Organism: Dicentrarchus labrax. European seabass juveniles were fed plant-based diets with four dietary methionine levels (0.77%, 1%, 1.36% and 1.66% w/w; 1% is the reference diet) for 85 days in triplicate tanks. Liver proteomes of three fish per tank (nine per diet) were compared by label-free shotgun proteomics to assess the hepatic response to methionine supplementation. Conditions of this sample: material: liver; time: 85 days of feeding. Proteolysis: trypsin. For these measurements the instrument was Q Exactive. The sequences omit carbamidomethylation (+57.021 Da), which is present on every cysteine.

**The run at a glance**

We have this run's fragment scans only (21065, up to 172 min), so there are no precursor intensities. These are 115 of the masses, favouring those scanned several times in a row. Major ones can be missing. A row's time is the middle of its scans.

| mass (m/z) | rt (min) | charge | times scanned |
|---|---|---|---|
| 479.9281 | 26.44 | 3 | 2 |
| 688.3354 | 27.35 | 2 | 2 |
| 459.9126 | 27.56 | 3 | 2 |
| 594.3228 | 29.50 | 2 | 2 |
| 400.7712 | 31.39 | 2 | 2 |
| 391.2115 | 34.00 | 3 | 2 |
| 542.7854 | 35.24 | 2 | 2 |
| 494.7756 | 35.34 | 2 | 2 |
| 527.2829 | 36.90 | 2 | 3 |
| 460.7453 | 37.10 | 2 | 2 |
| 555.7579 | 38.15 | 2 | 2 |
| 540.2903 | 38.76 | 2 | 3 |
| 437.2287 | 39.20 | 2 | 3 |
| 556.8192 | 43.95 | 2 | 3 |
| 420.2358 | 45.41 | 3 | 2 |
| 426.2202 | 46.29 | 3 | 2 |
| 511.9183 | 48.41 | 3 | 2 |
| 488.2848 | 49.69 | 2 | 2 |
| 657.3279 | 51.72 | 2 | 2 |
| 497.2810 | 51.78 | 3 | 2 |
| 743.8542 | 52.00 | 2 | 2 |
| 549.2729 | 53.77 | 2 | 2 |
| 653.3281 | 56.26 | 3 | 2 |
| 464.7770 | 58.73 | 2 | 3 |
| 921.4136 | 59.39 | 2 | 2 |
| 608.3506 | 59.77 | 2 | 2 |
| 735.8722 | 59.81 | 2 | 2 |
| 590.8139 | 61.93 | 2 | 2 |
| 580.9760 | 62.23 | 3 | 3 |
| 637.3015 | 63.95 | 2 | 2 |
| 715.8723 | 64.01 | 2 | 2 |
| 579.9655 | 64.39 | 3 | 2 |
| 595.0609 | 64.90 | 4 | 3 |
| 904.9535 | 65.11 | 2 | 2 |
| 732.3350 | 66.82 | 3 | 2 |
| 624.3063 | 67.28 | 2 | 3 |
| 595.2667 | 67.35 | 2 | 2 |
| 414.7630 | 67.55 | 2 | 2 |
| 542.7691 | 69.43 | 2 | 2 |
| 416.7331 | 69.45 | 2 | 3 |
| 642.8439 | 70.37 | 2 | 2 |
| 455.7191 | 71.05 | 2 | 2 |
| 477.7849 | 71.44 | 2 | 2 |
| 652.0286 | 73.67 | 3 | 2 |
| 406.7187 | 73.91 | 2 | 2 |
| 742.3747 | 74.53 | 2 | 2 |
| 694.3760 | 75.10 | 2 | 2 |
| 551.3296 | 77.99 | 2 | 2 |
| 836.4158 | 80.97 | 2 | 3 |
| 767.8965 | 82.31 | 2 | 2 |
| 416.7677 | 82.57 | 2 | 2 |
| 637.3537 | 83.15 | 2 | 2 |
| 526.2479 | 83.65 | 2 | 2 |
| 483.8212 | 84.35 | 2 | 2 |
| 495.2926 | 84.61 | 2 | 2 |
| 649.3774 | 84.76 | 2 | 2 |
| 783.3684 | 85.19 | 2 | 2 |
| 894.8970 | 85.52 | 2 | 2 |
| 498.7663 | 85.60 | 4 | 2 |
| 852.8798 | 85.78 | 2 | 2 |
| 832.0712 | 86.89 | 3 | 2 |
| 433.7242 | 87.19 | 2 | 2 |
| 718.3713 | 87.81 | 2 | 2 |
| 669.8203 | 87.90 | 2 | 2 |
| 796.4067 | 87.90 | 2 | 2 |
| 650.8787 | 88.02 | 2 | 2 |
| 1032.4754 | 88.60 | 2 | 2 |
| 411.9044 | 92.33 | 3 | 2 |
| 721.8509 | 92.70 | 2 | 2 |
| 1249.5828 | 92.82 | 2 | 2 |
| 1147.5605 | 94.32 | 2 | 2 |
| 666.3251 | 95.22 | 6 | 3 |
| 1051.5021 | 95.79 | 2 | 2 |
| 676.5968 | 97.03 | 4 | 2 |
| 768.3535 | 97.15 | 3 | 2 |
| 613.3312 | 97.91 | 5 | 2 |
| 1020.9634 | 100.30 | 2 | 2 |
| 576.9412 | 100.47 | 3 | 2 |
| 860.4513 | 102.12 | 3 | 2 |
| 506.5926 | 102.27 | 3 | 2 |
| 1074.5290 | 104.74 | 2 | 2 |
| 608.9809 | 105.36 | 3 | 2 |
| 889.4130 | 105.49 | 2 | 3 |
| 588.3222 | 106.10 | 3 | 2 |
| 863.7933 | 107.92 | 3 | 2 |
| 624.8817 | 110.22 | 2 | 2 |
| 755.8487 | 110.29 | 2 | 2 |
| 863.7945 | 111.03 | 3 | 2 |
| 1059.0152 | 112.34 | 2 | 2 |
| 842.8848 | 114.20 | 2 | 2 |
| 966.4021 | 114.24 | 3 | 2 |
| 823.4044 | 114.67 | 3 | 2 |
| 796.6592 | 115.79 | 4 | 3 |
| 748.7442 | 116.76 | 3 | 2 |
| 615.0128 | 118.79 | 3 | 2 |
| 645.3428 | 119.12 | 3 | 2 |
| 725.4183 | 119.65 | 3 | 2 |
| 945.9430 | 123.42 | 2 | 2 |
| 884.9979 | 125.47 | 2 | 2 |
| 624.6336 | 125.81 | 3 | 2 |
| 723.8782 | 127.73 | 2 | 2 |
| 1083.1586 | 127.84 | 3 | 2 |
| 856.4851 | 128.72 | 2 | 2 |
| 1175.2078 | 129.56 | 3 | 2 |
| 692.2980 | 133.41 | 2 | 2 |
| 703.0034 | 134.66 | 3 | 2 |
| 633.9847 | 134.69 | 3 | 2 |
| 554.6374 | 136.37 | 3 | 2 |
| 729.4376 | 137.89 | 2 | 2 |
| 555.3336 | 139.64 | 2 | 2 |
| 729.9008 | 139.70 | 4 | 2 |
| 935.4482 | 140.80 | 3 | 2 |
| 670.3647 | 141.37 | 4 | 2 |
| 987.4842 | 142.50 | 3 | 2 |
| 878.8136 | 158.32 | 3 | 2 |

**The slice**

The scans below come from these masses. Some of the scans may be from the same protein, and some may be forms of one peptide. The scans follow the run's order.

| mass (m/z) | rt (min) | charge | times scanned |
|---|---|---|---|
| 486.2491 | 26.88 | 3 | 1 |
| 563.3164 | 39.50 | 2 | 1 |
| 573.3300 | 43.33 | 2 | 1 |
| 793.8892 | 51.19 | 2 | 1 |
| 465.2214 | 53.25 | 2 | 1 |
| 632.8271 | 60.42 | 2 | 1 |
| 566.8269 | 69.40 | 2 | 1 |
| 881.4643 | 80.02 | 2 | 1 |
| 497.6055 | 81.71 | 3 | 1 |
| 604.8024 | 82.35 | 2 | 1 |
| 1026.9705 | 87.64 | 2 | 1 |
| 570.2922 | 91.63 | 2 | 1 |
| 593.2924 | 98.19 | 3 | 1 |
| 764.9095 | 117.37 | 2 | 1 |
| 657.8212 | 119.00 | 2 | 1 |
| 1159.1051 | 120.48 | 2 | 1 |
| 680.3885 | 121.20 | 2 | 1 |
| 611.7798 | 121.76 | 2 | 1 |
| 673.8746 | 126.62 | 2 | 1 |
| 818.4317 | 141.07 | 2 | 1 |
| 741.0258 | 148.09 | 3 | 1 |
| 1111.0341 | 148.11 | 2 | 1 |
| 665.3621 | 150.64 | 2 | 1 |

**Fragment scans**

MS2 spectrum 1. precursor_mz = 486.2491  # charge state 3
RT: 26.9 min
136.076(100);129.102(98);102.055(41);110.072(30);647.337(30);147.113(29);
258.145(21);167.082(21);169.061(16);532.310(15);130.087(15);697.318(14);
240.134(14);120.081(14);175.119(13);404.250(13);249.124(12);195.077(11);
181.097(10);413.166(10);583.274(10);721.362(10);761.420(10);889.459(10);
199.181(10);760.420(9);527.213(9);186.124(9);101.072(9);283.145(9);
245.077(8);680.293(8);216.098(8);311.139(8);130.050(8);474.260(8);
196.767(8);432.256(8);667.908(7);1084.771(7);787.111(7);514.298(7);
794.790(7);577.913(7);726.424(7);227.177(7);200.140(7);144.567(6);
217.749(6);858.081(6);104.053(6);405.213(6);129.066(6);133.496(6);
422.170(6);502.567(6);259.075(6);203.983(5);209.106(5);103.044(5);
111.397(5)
Leading candidate: KEFYELDQKEK - 99%
From: Phosphomannomutase (pmm2, A0A8P4K2Y2)
Labelled peaks:
136.076  imm. Y
129.102  y_1-H2O
102.055  imm. E
647.337  y_5
147.113  y_1
258.145  b_2
532.310  y_4
130.087  y_1-NH3
697.318  b_5
240.134  b_2-H2O
120.081  imm. F
404.250  y_3
889.459  y_7
760.420  y_6
101.072  imm. Q
680.293  b_5-NH3
514.298  y_4-H2O
405.213  b_3

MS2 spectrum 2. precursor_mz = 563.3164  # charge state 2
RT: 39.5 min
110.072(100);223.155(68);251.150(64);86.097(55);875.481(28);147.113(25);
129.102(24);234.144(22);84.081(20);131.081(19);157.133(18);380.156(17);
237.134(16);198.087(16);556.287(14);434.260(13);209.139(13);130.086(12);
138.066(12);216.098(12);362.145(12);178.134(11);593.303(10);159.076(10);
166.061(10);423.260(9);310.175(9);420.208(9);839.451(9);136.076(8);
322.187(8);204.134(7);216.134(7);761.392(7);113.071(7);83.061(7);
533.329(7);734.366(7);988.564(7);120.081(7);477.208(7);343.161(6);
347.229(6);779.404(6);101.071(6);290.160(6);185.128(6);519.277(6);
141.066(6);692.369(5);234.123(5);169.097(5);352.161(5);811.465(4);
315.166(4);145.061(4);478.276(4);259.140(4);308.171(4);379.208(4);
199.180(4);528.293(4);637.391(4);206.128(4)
Leading candidate: HLGAVDVSLSK - 99%
From: ERO1-like protein alpha (ero1a, A0A8C4HE41)
Labelled peaks:
110.072  imm. H
223.155  a_2
251.150  b_2
86.097  imm. L/I
875.481  y_9
147.113  y_1
129.102  y_1-H2O
234.144  y_2
84.081  imm. K-NH3
434.260  y_4
130.086  y_1-NH3
593.303  b_6
216.134  y_2-H2O
761.392  b_8-H2O
533.329  y_5
988.564  y_10
343.161  internal GAVD
347.229  y_3
779.404  b_8
290.160  b_3-H2O
692.369  b_7
478.276  b_5
308.171  b_3
379.208  b_4

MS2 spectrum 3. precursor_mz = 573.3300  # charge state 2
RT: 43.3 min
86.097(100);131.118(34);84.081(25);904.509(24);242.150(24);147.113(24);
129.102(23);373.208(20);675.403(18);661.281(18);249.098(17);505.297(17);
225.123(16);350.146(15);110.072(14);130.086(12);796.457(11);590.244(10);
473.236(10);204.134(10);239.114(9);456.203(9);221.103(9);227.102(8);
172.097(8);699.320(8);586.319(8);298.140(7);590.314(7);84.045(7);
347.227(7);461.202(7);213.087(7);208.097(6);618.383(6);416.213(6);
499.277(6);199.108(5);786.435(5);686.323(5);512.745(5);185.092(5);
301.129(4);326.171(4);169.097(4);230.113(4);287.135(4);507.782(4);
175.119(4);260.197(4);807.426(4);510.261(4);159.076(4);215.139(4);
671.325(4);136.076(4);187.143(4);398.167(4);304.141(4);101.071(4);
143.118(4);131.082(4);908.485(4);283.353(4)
Leading candidate: LQTQGLGTSLK - 99%
From: ERO1-like protein alpha (ero1a, A0A8C4HE41)
Labelled peaks:
86.097  imm. L/I
84.081  imm. K-NH3
904.509  y_9
242.150  b_2
147.113  y_1
129.102  y_1-H2O
675.403  y_7
505.297  y_5
225.123  b_2-NH3
130.086  y_1-NH3
84.045  imm. Q-NH3
347.227  y_3
618.383  y_6
786.435  y_8-NH3
326.171  b_3-NH3
287.135  internal TQG
507.782  y_10-H2O 2+
260.197  y_2
101.071  imm. Q

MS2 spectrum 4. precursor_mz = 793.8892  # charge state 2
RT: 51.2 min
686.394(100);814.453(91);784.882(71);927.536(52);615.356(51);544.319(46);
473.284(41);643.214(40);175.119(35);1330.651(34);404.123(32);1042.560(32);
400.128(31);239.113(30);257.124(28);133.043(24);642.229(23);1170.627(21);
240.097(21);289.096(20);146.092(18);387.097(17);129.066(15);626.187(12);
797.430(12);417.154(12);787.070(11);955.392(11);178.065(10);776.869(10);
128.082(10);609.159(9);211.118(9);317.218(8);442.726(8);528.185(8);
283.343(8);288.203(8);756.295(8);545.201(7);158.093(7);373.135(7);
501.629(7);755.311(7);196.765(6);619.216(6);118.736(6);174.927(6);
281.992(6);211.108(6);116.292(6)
Leading candidate: QQCQDLQAAAGGALR - 99%
From: Xylulose kinase (xylb, A0A8C4E9E2)
Labelled peaks:
686.394  y_8
814.453  y_9
784.882  prec-H2O 2+
927.536  y_10
615.356  y_7
544.319  y_6
473.284  y_5
643.214  b_5-NH3
175.119  y_1
1330.651  y_13
404.123  internal CQD
1042.560  y_11
400.128  b_3-NH3
239.113  b_2-H2O
257.124  b_2
133.043  imm. C(cam)
642.229  b_5-H2O
1170.627  y_12
240.097  b_2-NH3
289.096  internal QC
129.066  internal AG
797.430  y_9-NH3
417.154  b_3
955.392  b_8-NH3
528.185  b_4-NH3
288.203  y_2
756.295  b_6-NH3
158.093  y_1-NH3
755.311  b_6-H2O

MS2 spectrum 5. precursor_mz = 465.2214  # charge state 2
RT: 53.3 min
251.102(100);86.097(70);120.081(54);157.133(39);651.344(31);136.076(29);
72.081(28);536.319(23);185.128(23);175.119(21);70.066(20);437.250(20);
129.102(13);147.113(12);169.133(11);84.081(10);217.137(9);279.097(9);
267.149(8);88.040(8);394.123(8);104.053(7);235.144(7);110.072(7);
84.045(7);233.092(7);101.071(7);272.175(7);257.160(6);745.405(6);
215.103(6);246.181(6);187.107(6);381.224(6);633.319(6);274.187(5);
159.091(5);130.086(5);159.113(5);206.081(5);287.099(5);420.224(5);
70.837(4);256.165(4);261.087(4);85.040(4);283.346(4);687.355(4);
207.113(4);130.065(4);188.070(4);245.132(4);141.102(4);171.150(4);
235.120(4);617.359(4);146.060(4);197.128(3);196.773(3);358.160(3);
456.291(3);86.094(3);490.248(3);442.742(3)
Leading candidate: DYDVYVR - 99%
From: choline-phosphate cytidylyltransferase (pcyt1aa, A0A8C4EIM3)
Labelled peaks:
251.102  a_2
651.344  y_5
136.076  imm. Y
72.081  imm. V
536.319  y_4
175.119  y_1
437.250  y_3
279.097  b_2
88.040  a_1
394.123  b_3
257.160  y_2-NH3
274.187  y_2
420.224  y_3-NH3
261.087  b_2-H2O

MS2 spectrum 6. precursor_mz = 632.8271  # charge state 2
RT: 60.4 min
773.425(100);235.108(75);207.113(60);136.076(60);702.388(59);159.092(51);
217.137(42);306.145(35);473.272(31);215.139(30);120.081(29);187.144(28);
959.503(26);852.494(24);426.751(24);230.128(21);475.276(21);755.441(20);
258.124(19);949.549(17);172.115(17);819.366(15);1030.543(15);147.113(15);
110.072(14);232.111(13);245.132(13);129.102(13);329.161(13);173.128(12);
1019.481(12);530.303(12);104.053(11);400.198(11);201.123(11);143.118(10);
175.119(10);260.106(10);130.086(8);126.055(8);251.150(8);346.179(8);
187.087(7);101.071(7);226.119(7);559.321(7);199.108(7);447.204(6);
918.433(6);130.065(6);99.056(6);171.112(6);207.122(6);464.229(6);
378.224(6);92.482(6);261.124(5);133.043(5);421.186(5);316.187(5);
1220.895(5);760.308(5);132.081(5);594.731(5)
Leading candidate: YAAWAATQINR - 99%
From: ER membrane protein complex subunit 2 (A0A8P4K3Q7)
Labelled peaks:
773.425  y_7
235.108  b_2
207.113  a_2
136.076  imm. Y
702.388  y_6
159.092  imm. W
306.145  b_3
959.503  y_8
230.128  internal AW-CO
258.124  internal AW
1030.543  y_9
329.161  internal AAW
530.303  y_4
400.198  internal AAWA
175.119  y_1
101.071  imm. Q

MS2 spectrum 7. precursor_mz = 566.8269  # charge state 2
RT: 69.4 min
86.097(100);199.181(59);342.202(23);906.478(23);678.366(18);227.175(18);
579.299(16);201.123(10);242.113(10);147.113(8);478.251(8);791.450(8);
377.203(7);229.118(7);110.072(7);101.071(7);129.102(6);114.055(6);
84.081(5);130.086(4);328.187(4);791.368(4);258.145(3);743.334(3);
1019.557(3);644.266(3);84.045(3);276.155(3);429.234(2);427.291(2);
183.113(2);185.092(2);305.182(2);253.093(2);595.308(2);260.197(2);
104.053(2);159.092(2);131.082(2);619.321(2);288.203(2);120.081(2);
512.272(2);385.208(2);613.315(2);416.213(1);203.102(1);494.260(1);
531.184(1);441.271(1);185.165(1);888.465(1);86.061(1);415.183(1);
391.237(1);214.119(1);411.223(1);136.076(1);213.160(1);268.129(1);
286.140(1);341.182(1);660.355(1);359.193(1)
Leading candidate: LLDIVTTTEK - 99%
From: Beta-hexosaminidase (hexb, A0A8C4NR05)
Labelled peaks:
86.097  imm. L/I
199.181  a_2
342.202  b_3
906.478  y_8
678.366  y_6
227.175  b_2
579.299  y_5
201.123  internal VT
147.113  y_1
478.251  y_4
791.450  y_7
377.203  y_3
229.118  internal LD
129.102  y_1-H2O
84.081  imm. K-NH3
130.086  y_1-NH3
328.187  internal DIV
258.145  y_2-H2O
1019.557  y_9
84.045  imm. E-H2O
276.155  y_2
429.234  internal DIVT
183.113  internal VT-H2O
185.092  internal TT-H2O
203.102  internal TT
441.271  internal LDIV
185.165  internal IV-CO
888.465  y_8-H2O
213.160  internal IV
660.355  y_6-H2O
359.193  y_3-H2O

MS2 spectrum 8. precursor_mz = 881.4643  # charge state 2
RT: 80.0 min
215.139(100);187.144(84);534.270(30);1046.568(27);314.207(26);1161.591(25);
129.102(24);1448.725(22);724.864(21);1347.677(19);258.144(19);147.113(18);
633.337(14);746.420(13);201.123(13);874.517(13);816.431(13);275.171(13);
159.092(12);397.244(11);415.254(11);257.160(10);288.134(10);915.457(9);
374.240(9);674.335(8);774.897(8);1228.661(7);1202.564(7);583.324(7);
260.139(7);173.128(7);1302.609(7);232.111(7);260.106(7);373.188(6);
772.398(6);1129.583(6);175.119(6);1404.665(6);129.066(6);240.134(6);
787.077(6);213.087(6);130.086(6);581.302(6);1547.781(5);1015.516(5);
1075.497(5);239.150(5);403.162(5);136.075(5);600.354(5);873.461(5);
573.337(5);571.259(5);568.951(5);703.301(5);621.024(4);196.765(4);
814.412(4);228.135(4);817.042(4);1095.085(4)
Leading candidate: not identified

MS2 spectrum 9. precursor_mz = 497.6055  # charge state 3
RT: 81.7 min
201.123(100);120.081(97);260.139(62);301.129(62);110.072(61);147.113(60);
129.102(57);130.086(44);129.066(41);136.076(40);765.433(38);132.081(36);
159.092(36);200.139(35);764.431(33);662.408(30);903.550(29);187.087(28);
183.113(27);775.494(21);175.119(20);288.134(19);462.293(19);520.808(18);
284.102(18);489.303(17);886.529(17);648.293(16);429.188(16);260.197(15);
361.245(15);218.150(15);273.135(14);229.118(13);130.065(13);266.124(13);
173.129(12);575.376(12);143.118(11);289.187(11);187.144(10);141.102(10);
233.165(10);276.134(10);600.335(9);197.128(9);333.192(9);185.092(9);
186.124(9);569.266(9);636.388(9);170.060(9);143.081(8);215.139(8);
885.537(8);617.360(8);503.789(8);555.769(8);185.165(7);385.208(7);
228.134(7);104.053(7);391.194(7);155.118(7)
Leading candidate: TWYHQLSLTTLK - 99%
From: Synaptic vesicle membrane protein VAT-1 homolog (VAT1, E6ZHC8)
Labelled peaks:
260.139  a_2
110.072  imm. H
147.113  y_1
129.102  y_1-H2O
130.086  y_1-NH3
136.076  imm. Y
159.092  imm. W
662.408  y_6
903.550  y_8
775.494  y_7
288.134  b_2
462.293  y_4
520.808  y_9 2+
886.529  y_8-NH3
429.188  internal YHQ
260.197  y_2
361.245  y_3
575.376  y_5
885.537  y_8-H2O

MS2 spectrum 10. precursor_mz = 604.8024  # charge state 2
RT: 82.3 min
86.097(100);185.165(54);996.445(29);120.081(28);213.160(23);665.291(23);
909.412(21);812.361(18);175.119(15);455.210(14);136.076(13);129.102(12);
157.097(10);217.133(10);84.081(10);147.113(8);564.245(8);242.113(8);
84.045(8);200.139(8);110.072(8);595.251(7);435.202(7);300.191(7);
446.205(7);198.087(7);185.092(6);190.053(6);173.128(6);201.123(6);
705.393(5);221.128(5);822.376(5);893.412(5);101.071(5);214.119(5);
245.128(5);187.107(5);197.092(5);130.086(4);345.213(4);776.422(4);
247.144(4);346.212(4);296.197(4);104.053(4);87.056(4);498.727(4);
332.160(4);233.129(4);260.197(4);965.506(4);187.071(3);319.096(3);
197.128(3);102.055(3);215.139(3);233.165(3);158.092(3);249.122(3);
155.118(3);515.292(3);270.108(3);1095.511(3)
Leading candidate: IVSPFTEMER - 99%
From: FAD synthase (A0A8C4F400)
Labelled peaks:
86.097  imm. L/I
185.165  a_2
996.445  y_8
120.081  imm. F
213.160  b_2
665.291  y_5
909.412  y_7
812.361  y_6
175.119  y_1
455.210  y_7 2+
157.097  internal SP-CO
217.133  internal PF-CO
564.245  y_4
84.045  imm. E-H2O
435.202  y_3
300.191  b_3
446.205  y_7-H2O 2+
185.092  internal SP
221.128  internal FT-CO
245.128  internal PF
187.107  internal VS
104.053  imm. M
498.727  y_8 2+
332.160  internal SPF
102.055  imm. E
158.092  y_1-NH3
249.122  internal FT
1095.511  y_9

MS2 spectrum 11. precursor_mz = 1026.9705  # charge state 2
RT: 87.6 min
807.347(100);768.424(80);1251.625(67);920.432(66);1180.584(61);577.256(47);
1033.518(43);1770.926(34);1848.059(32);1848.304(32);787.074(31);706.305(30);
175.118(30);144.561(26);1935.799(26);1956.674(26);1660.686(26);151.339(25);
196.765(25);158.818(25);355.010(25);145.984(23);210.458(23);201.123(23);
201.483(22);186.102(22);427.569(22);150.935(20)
Leading candidate: VEGTDGNEAFLLTEGSEER - 90%
From: Dynamin-type G domain-containing protein (A0A8C4FBS8)
Labelled peaks:
807.347  y_7
1251.625  y_11
920.432  y_8
1180.584  y_10
577.256  y_5
1033.518  y_9
706.305  y_6
175.118  y_1
201.123  a_2

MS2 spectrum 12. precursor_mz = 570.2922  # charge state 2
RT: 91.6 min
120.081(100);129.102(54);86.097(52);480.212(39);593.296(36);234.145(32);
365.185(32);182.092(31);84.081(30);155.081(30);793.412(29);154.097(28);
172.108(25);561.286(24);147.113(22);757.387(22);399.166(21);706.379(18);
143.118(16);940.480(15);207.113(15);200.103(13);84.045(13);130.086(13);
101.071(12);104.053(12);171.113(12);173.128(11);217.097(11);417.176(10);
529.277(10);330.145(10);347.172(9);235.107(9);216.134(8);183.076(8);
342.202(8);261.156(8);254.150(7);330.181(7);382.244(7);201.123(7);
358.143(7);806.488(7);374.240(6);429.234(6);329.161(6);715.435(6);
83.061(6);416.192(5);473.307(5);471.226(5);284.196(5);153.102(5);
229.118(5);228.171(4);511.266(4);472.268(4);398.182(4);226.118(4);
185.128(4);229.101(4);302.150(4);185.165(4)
Leading candidate: QAFSLIDMSK - 99%
From: Formimidoyltransferase-cyclodeaminase (ftcd, A0A8C4H032)
Labelled peaks:
120.081  imm. F
129.102  y_1-H2O
86.097  imm. L/I
480.212  y_4
593.296  y_5
234.145  y_2
365.185  y_3
182.092  b_2-H2O
84.081  imm. K-NH3
793.412  y_7
172.108  a_2
561.286  prec-H2O 2+
147.113  y_1
757.387  b_7-H2O
706.379  y_6
940.480  y_8
207.113  internal FS-CO
200.103  b_2
84.045  imm. Q-NH3
130.086  y_1-NH3
101.071  a_1
104.053  imm. M
173.128  internal SL-CO
217.097  internal FS-H2O
417.176  b_4-NH3
529.277  b_5-H2O
330.145  b_3-NH3
347.172  b_3
235.107  internal FS
216.134  y_2-H2O
183.076  b_2-NH3
342.202  internal LID
201.123  internal SL
429.234  internal SLID
329.161  b_3-H2O
416.192  b_4-H2O
229.118  internal ID
Likely co-fragmented peptide: VAIVKPGVPMEIVLNK [z=3] - b_2 171.113, y_2 261.156, b_3 284.196, y_3 374.240, y_4 473.307, y_6 715.435

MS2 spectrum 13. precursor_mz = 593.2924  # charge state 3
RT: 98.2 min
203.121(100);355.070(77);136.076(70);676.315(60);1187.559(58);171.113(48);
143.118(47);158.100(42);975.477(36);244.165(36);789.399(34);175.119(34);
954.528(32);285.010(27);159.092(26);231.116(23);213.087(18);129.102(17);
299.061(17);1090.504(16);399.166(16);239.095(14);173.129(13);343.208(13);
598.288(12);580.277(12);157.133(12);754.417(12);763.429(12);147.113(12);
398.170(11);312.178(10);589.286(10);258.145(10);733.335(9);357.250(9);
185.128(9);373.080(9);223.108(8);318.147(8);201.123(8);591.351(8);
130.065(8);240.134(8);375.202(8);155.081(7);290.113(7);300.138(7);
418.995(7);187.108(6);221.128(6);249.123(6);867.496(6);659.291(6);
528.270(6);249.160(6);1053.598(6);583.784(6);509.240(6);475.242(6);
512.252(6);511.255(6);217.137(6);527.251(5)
Leading candidate: VALGSYPDWLSNYHR - 99%
From: FAD synthase (A0A8C4F400)
Labelled peaks:
136.076  imm. Y
676.315  y_5
1187.559  y_9
171.113  b_2
143.118  a_2
975.477  y_7
789.399  y_6
175.119  y_1
159.092  imm. W
1090.504  y_8
399.166  internal PDW
312.178  y_2
589.286  y_4
258.145  internal LGS
240.134  internal LGS-H2O
659.291  y_5-NH3
475.242  y_3
512.252  internal PDWL
Likely co-fragmented peptide: MVSLYYALPK [z=2] - y_1 147.113, b_2 231.116, y_2 244.165, b_3 318.147, y_3 357.250, y_5 591.351, y_6 754.417, y_7 867.496, y_8 954.528, y_9 1053.598

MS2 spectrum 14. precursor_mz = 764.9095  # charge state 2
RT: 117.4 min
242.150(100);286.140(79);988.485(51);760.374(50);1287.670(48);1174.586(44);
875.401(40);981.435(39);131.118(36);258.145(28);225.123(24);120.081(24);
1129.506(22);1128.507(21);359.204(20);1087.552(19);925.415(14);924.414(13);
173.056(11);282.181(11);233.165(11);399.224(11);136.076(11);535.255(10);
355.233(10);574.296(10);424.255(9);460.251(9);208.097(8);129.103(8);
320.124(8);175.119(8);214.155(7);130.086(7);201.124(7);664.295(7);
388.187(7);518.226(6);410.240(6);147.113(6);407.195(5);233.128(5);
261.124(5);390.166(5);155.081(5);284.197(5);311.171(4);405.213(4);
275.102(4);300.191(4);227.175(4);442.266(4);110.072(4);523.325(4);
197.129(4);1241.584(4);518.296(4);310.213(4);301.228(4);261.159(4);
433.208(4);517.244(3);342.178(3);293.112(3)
Leading candidate: LQLSVLDWNTPSR - 99%
From: Spermidine/spermine N1-acetyltransferase family member 2b (sat2b, A0A8C4D8L0)
Labelled peaks:
242.150  b_2
286.140  internal TPS
988.485  y_8
760.374  y_6
1287.670  y_11
1174.586  y_10
875.401  y_7
225.123  b_2-NH3
359.204  y_3
1087.552  y_9
282.181  internal LSV-H2O
355.233  b_3
574.296  y_5
424.255  b_4-H2O
460.251  y_4
175.119  y_1
214.155  a_2
201.124  internal LS
300.191  internal LSV
442.266  b_4
523.325  b_5-H2O
342.178  y_3-NH3

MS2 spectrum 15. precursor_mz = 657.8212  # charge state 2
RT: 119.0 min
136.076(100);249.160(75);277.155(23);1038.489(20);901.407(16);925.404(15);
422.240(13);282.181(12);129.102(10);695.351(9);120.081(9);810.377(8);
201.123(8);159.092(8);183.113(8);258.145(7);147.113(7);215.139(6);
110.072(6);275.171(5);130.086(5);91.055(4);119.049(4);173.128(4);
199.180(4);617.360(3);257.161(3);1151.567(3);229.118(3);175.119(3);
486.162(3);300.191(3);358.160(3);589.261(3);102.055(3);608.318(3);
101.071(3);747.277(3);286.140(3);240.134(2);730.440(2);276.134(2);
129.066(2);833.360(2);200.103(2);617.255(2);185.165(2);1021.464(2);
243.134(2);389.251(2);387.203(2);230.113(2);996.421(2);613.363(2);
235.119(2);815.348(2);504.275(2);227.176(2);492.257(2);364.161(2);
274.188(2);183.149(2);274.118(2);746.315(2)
Leading candidate: YLLDDSWFQK - 99%
From: ERO1-like protein alpha (ero1a, A0A8C4HE41)
Labelled peaks:
136.076  imm. Y
249.160  a_2
277.155  b_2
1038.489  y_8
925.404  y_7
422.240  y_3
129.102  y_1-H2O
695.351  y_5
120.081  imm. F
810.377  y_6
201.123  internal LD-CO
159.092  imm. W
258.145  y_2-NH3
147.113  y_1
275.171  y_2
130.086  y_1-NH3
199.180  internal LL-CO
257.161  y_2-H2O
1151.567  y_9
229.118  internal LD
608.318  y_4
101.071  imm. Q
276.134  internal FQ
1021.464  y_8-NH3
227.176  internal LL
274.118  internal SW

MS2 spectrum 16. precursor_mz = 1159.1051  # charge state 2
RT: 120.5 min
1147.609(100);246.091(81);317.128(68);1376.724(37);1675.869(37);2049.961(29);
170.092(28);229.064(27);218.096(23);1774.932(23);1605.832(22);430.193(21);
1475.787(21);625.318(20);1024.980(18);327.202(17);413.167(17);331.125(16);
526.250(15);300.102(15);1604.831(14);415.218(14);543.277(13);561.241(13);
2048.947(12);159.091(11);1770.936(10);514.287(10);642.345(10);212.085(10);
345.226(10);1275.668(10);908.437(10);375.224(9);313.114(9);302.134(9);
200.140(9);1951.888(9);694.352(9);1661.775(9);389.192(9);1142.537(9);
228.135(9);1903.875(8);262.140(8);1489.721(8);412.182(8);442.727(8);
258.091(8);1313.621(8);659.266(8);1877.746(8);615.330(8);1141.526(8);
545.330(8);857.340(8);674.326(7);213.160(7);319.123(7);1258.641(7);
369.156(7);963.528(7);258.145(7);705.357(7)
Leading candidate: QSDVIVAEVTQPSLGVGYELGR - 99%
From: 2'-deoxynucleoside 5'-phosphate N-hydrolase 1 (DNPH1, A0A8P4K0T0)
Labelled peaks:
1147.609  y_11
1376.724  y_13
1675.869  y_16
1774.932  y_17
1605.832  y_15 isotope
430.193  b_4
1475.787  y_14
625.318  b_6-NH3
327.202  internal LGVG
413.167  b_4-NH3
331.125  b_3
526.250  b_5-NH3
1604.831  y_15
415.218  internal SDVI
543.277  b_5
642.345  b_6
345.226  y_3
1275.668  y_12
313.114  b_3-H2O
302.134  internal SDV
694.352  y_6
412.182  b_4-H2O
213.160  internal VI
1258.641  y_12-NH3
963.528  y_9
258.145  internal SLG

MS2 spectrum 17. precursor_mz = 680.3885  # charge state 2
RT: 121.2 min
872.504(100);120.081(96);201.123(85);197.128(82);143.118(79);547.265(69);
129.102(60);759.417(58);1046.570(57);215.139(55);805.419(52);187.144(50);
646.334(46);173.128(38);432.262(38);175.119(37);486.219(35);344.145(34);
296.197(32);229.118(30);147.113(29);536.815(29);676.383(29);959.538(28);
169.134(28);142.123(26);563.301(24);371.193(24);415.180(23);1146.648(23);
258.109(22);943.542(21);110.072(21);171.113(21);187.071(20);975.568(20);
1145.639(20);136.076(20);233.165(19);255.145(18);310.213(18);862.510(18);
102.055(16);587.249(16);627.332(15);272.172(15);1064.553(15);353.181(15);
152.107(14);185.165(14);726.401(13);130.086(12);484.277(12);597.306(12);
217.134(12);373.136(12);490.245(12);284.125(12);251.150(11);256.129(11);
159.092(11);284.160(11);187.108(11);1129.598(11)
Leading candidate: LTVSSPVLMWVK - 99%
From: Xylulose kinase (xylb, A0A8C4E9E2)
Labelled peaks:
872.504  y_7
197.128  b_2-H2O
129.102  y_1-H2O
1046.570  y_9
215.139  b_2
187.144  a_2
432.262  y_3
296.197  b_3-H2O
147.113  y_1
676.383  y_5
959.538  y_8
563.301  y_4
371.193  internal VSSP
1146.648  y_10 isotope
1145.639  y_10
310.213  internal PVL
627.332  internal PVLMW
726.401  internal PVLMWV
130.086  y_1-NH3
159.092  imm. W
284.160  internal SPV

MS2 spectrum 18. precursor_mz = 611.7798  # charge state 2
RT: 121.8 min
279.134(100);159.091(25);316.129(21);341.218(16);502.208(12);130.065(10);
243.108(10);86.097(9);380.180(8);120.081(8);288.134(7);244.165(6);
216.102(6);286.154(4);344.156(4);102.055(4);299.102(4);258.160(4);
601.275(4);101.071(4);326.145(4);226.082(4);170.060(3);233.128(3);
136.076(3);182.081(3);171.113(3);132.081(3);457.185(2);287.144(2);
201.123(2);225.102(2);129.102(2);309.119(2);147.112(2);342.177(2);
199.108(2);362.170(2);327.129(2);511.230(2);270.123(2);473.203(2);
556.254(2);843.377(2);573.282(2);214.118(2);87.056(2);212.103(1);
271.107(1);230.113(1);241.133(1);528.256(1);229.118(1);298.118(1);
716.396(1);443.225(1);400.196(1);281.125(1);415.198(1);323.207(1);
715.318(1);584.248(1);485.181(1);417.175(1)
Leading candidate: no peptide assigned

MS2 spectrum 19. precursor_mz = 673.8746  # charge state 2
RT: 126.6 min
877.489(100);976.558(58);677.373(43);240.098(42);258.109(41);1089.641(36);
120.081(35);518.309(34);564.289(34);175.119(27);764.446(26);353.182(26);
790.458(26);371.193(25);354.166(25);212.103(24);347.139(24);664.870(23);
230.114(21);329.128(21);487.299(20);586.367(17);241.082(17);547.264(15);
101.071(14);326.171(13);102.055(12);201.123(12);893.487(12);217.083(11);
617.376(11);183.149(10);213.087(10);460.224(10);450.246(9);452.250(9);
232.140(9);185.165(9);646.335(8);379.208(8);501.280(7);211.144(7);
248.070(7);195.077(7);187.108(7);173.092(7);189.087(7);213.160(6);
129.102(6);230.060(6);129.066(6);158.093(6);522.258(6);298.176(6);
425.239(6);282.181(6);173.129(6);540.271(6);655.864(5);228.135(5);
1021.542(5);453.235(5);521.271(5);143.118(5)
Leading candidate: QEIVSLLNAFGR - 99%
From: ERO1-like protein alpha (ero1a, A0A8C4HE41)
Labelled peaks:
877.489  y_8
976.558  y_9
677.373  y_6
240.098  b_2-H2O
258.109  b_2
1089.641  y_10
120.081  imm. F
564.289  y_5
175.119  y_1
353.182  b_3-H2O
790.458  y_7
371.193  b_3
354.166  b_3-NH3
664.870  prec-H2O 2+
230.114  a_2
241.082  b_2-NH3
547.264  y_5-NH3
101.071  a_1
102.055  imm. E
201.123  internal SL
450.246  y_4
452.250  b_4-H2O
232.140  y_2
185.165  internal IV-CO
379.208  y_3
187.108  internal VS
213.160  internal IV
158.093  y_1-NH3
173.129  internal SL-CO
540.271  b_5-NH3
228.135  internal LN
453.235  b_4-NH3

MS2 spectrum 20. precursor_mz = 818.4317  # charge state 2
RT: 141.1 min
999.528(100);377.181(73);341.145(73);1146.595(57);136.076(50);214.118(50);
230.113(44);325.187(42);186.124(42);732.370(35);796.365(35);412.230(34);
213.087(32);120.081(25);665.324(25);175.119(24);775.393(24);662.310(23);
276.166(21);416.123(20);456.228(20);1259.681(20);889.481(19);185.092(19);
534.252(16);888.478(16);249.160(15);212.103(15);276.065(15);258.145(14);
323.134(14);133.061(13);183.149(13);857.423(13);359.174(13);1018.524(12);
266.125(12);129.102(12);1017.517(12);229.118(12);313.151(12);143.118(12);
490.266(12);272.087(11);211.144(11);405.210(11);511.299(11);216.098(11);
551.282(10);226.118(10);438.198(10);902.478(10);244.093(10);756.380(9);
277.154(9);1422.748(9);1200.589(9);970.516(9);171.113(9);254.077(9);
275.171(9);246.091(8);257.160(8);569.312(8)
Leading candidate: NVYIFPGIPSLMER - 99%
From: FAD synthase (A0A8C4F400)
Labelled peaks:
999.528  y_9
377.181  b_3
1146.595  y_10
136.076  imm. Y
214.118  b_2
186.124  a_2
732.370  y_6
120.081  imm. F
175.119  y_1
1259.681  y_11
359.174  b_3-H2O
490.266  b_4
902.478  y_8
1422.748  y_12

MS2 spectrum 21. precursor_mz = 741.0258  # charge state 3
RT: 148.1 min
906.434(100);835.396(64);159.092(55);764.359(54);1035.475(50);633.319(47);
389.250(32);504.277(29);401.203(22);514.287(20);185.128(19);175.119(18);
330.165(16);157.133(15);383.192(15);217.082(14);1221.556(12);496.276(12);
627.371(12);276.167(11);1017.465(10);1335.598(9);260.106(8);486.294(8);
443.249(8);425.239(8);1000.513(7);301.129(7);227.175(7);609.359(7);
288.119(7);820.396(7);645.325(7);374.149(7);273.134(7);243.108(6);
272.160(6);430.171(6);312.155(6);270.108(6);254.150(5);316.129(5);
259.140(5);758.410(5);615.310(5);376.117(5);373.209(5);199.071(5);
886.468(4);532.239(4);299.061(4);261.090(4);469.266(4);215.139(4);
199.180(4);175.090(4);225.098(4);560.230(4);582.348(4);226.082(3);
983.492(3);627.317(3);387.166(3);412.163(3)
Leading candidate: LASEILMQNWEAAMEDLTR - 99%
From: Eukaryotic translation initiation factor 3 subunit E (EIF3E, A0A8P4JV12)
Labelled peaks:
906.434  y_8
835.396  y_7
159.092  imm. W
764.359  y_6
1035.475  y_9
633.319  y_5
389.250  y_3
504.277  y_4
401.203  b_4
514.287  b_5
185.128  b_2
175.119  y_1
330.165  internal SEI
157.133  a_2
383.192  b_4-H2O
217.082  internal SE
1221.556  y_10
496.276  b_5-H2O
627.371  b_6
276.167  y_2
1017.465  y_9-H2O
1335.598  y_11
260.106  internal MQ
486.294  a_5
443.249  internal SEIL
1000.513  b_9
301.129  internal NW
227.175  internal IL
609.359  b_6-H2O
288.119  internal ASE
374.149  internal MQN
273.134  internal NW-CO
243.108  internal QN
272.160  b_3
430.171  internal NWE
312.155  internal SEI-H2O
270.108  internal ASE-H2O
254.150  b_3-H2O
316.129  internal WE
259.140  y_2-NH3
758.410  b_7
615.310  y_5-H2O
376.117  internal MED
373.209  a_4
199.071  internal SE-H2O
886.468  b_8
261.090  internal ME
215.139  internal LT
199.180  internal IL-CO
560.230  internal MQNW
983.492  b_9-NH3
387.166  internal WEA
412.163  internal NWE-H2O

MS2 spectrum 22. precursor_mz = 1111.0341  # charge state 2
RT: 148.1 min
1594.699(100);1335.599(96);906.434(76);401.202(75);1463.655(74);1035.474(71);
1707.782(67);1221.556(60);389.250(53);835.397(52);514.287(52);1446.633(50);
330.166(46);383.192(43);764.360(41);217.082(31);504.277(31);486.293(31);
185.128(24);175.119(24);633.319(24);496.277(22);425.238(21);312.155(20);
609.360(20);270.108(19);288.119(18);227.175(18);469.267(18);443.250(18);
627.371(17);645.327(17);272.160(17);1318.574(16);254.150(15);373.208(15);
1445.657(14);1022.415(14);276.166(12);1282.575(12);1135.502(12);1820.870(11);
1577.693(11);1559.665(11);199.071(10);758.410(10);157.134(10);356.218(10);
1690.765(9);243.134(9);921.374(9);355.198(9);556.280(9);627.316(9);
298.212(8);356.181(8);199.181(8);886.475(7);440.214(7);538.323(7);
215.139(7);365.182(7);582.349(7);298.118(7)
Same neutral mass as scan 21, in a different charge state and at about the same time. The peaks in common include that scan's y_4, y_5, y_6, y_7, y_8, y_9, y_10 and y_11.
Leading candidate: LASEILMQNWEAAMEDLTR - 99%
From: Eukaryotic translation initiation factor 3 subunit E (EIF3E, A0A8P4JV12)
Labelled peaks:
1594.699  y_13
1335.599  y_11
906.434  y_8
401.202  b_4
1463.655  y_12
1035.474  y_9
1707.782  y_14
1221.556  y_10
389.250  y_3
835.397  y_7
514.287  b_5
1446.633  y_12-NH3
330.166  internal SEI
383.192  b_4-H2O
764.360  y_6
217.082  internal SE
504.277  y_4
486.293  a_5
185.128  b_2
175.119  y_1
633.319  y_5
496.277  b_5-H2O
312.155  internal SEI-H2O
609.360  b_6-H2O
270.108  internal ASE-H2O
288.119  internal ASE
227.175  internal IL
443.250  internal SEIL
627.371  b_6
272.160  b_3
1318.574  y_11-NH3
254.150  b_3-H2O
373.208  a_4
1445.657  y_12-H2O
276.166  y_2
1820.870  y_15
199.071  internal SE-H2O
758.410  b_7
157.134  a_2
356.218  internal EIL
1690.765  y_14-NH3
243.134  internal EI
199.181  internal IL-CO
886.475  b_8
215.139  internal LT

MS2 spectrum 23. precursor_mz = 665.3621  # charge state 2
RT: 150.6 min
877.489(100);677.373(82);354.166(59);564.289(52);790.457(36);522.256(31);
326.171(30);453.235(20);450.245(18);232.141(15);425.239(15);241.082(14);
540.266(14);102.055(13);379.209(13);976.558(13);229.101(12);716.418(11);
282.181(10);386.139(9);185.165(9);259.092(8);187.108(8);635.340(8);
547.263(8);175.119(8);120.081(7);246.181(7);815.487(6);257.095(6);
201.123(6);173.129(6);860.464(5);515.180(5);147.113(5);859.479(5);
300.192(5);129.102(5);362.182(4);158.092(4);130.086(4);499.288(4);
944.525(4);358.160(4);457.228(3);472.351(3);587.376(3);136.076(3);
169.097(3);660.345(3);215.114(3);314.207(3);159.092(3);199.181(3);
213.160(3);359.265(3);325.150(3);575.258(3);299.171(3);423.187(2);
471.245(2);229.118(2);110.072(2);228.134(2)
Relative to scan 19, the neutral mass is about 17.02 Da lighter. Shared peaks include that scan's y_2, y_3, y_4, y_5, y_6, y_7, y_8 and y_9. Shifted by that mass: scan 19's b_2 to 241.082, b_3 to 354.166.
Leading candidate: (-17.03)-QEIVSLLNAFGR - 99%
From: ERO1-like protein alpha (ero1a, A0A8C4HE41)
Labelled peaks:
877.489  y_8
677.373  y_6
354.166  b_3
564.289  y_5
790.457  y_7
522.256  b_5-H2O
326.171  a_3
453.235  b_4
450.245  y_4
232.141  y_2
425.239  a_4
241.082  b_2
540.266  b_5
102.055  imm. E
379.209  y_3
976.558  y_9
282.181  internal IVS-H2O
185.165  internal IV-CO
187.108  internal VS
635.340  b_6-H2O
547.263  y_5-NH3
175.119  y_1
120.081  imm. F
201.123  internal SL
173.129  internal SL-CO
860.464  y_8-NH3
859.479  y_8-H2O
300.192  internal IVS
362.182  y_3-NH3
158.092  y_1-NH3
169.097  internal VS-H2O
660.345  y_6-NH3
215.114  y_2-NH3
314.207  internal SLL
213.160  internal IV
299.171  internal LNA
228.134  internal LN

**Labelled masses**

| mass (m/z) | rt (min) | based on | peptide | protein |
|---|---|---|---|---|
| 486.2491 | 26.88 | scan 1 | KEFYELDQKEK | pmm2 |
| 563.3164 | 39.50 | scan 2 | HLGAVDVSLSK | ero1a |
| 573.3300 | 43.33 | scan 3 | LQTQGLGTSLK | ero1a |
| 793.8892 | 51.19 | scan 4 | QQCQDLQAAAGGALR | xylb |
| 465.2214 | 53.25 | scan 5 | DYDVYVR | pcyt1aa |
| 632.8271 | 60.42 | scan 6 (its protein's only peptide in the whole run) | YAAWAATQINR | ER membrane protein complex subunit 2 (A0A8P4K3Q7) (rests on one peptide) |
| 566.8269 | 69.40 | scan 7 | LLDIVTTTEK | hexb |
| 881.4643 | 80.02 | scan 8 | unlabelled | - |
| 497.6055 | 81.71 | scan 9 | TWYHQLSLTTLK | VAT1 |
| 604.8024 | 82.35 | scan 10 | IVSPFTEMER | FAD synthase (A0A8C4F400) |
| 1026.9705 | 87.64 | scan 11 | VEGTDGNEAFLLTEGSEER | Dynamin-type G domain-containing protein (A0A8C4FBS8) |
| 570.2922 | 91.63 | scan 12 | QAFSLIDMSK | ftcd |
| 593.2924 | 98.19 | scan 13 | VALGSYPDWLSNYHR | FAD synthase (A0A8C4F400) |
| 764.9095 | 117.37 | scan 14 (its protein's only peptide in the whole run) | LQLSVLDWNTPSR | sat2b (rests on one peptide) |
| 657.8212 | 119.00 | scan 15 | YLLDDSWFQK | ero1a |
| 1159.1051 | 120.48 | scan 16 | QSDVIVAEVTQPSLGVGYELGR | DNPH1 |
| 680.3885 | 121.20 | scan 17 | LTVSSPVLMWVK | xylb |
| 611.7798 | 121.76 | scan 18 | unlabelled | - |
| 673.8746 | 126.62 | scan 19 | QEIVSLLNAFGR | ero1a |
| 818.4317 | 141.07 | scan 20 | NVYIFPGIPSLMER | FAD synthase (A0A8C4F400) |
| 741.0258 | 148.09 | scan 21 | LASEILMQNWEAAMEDLTR | EIF3E |
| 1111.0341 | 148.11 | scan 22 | LASEILMQNWEAAMEDLTR | EIF3E |
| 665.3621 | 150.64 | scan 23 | (-17.03)-QEIVSLLNAFGR | ero1a |

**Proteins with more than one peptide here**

- Scans 2, 3, 15, 19 and 23: 4 peptides of ERO1-like protein alpha (ero1a, A0A8C4HE41). These scans cover residues 123-133, 254-263, 391-401 and 427-438 of its 457 residues.
- Scans 4 and 17: 2 peptides of Xylulose kinase (xylb, A0A8C4E9E2). These scans cover residues 158-169 and 243-257 of its 641 residues.
- Scans 10, 13 and 20: 3 peptides of FAD synthase (A0A8C4F400). These scans cover residues 200-213, 258-272 and 388-397 of its 537 residues.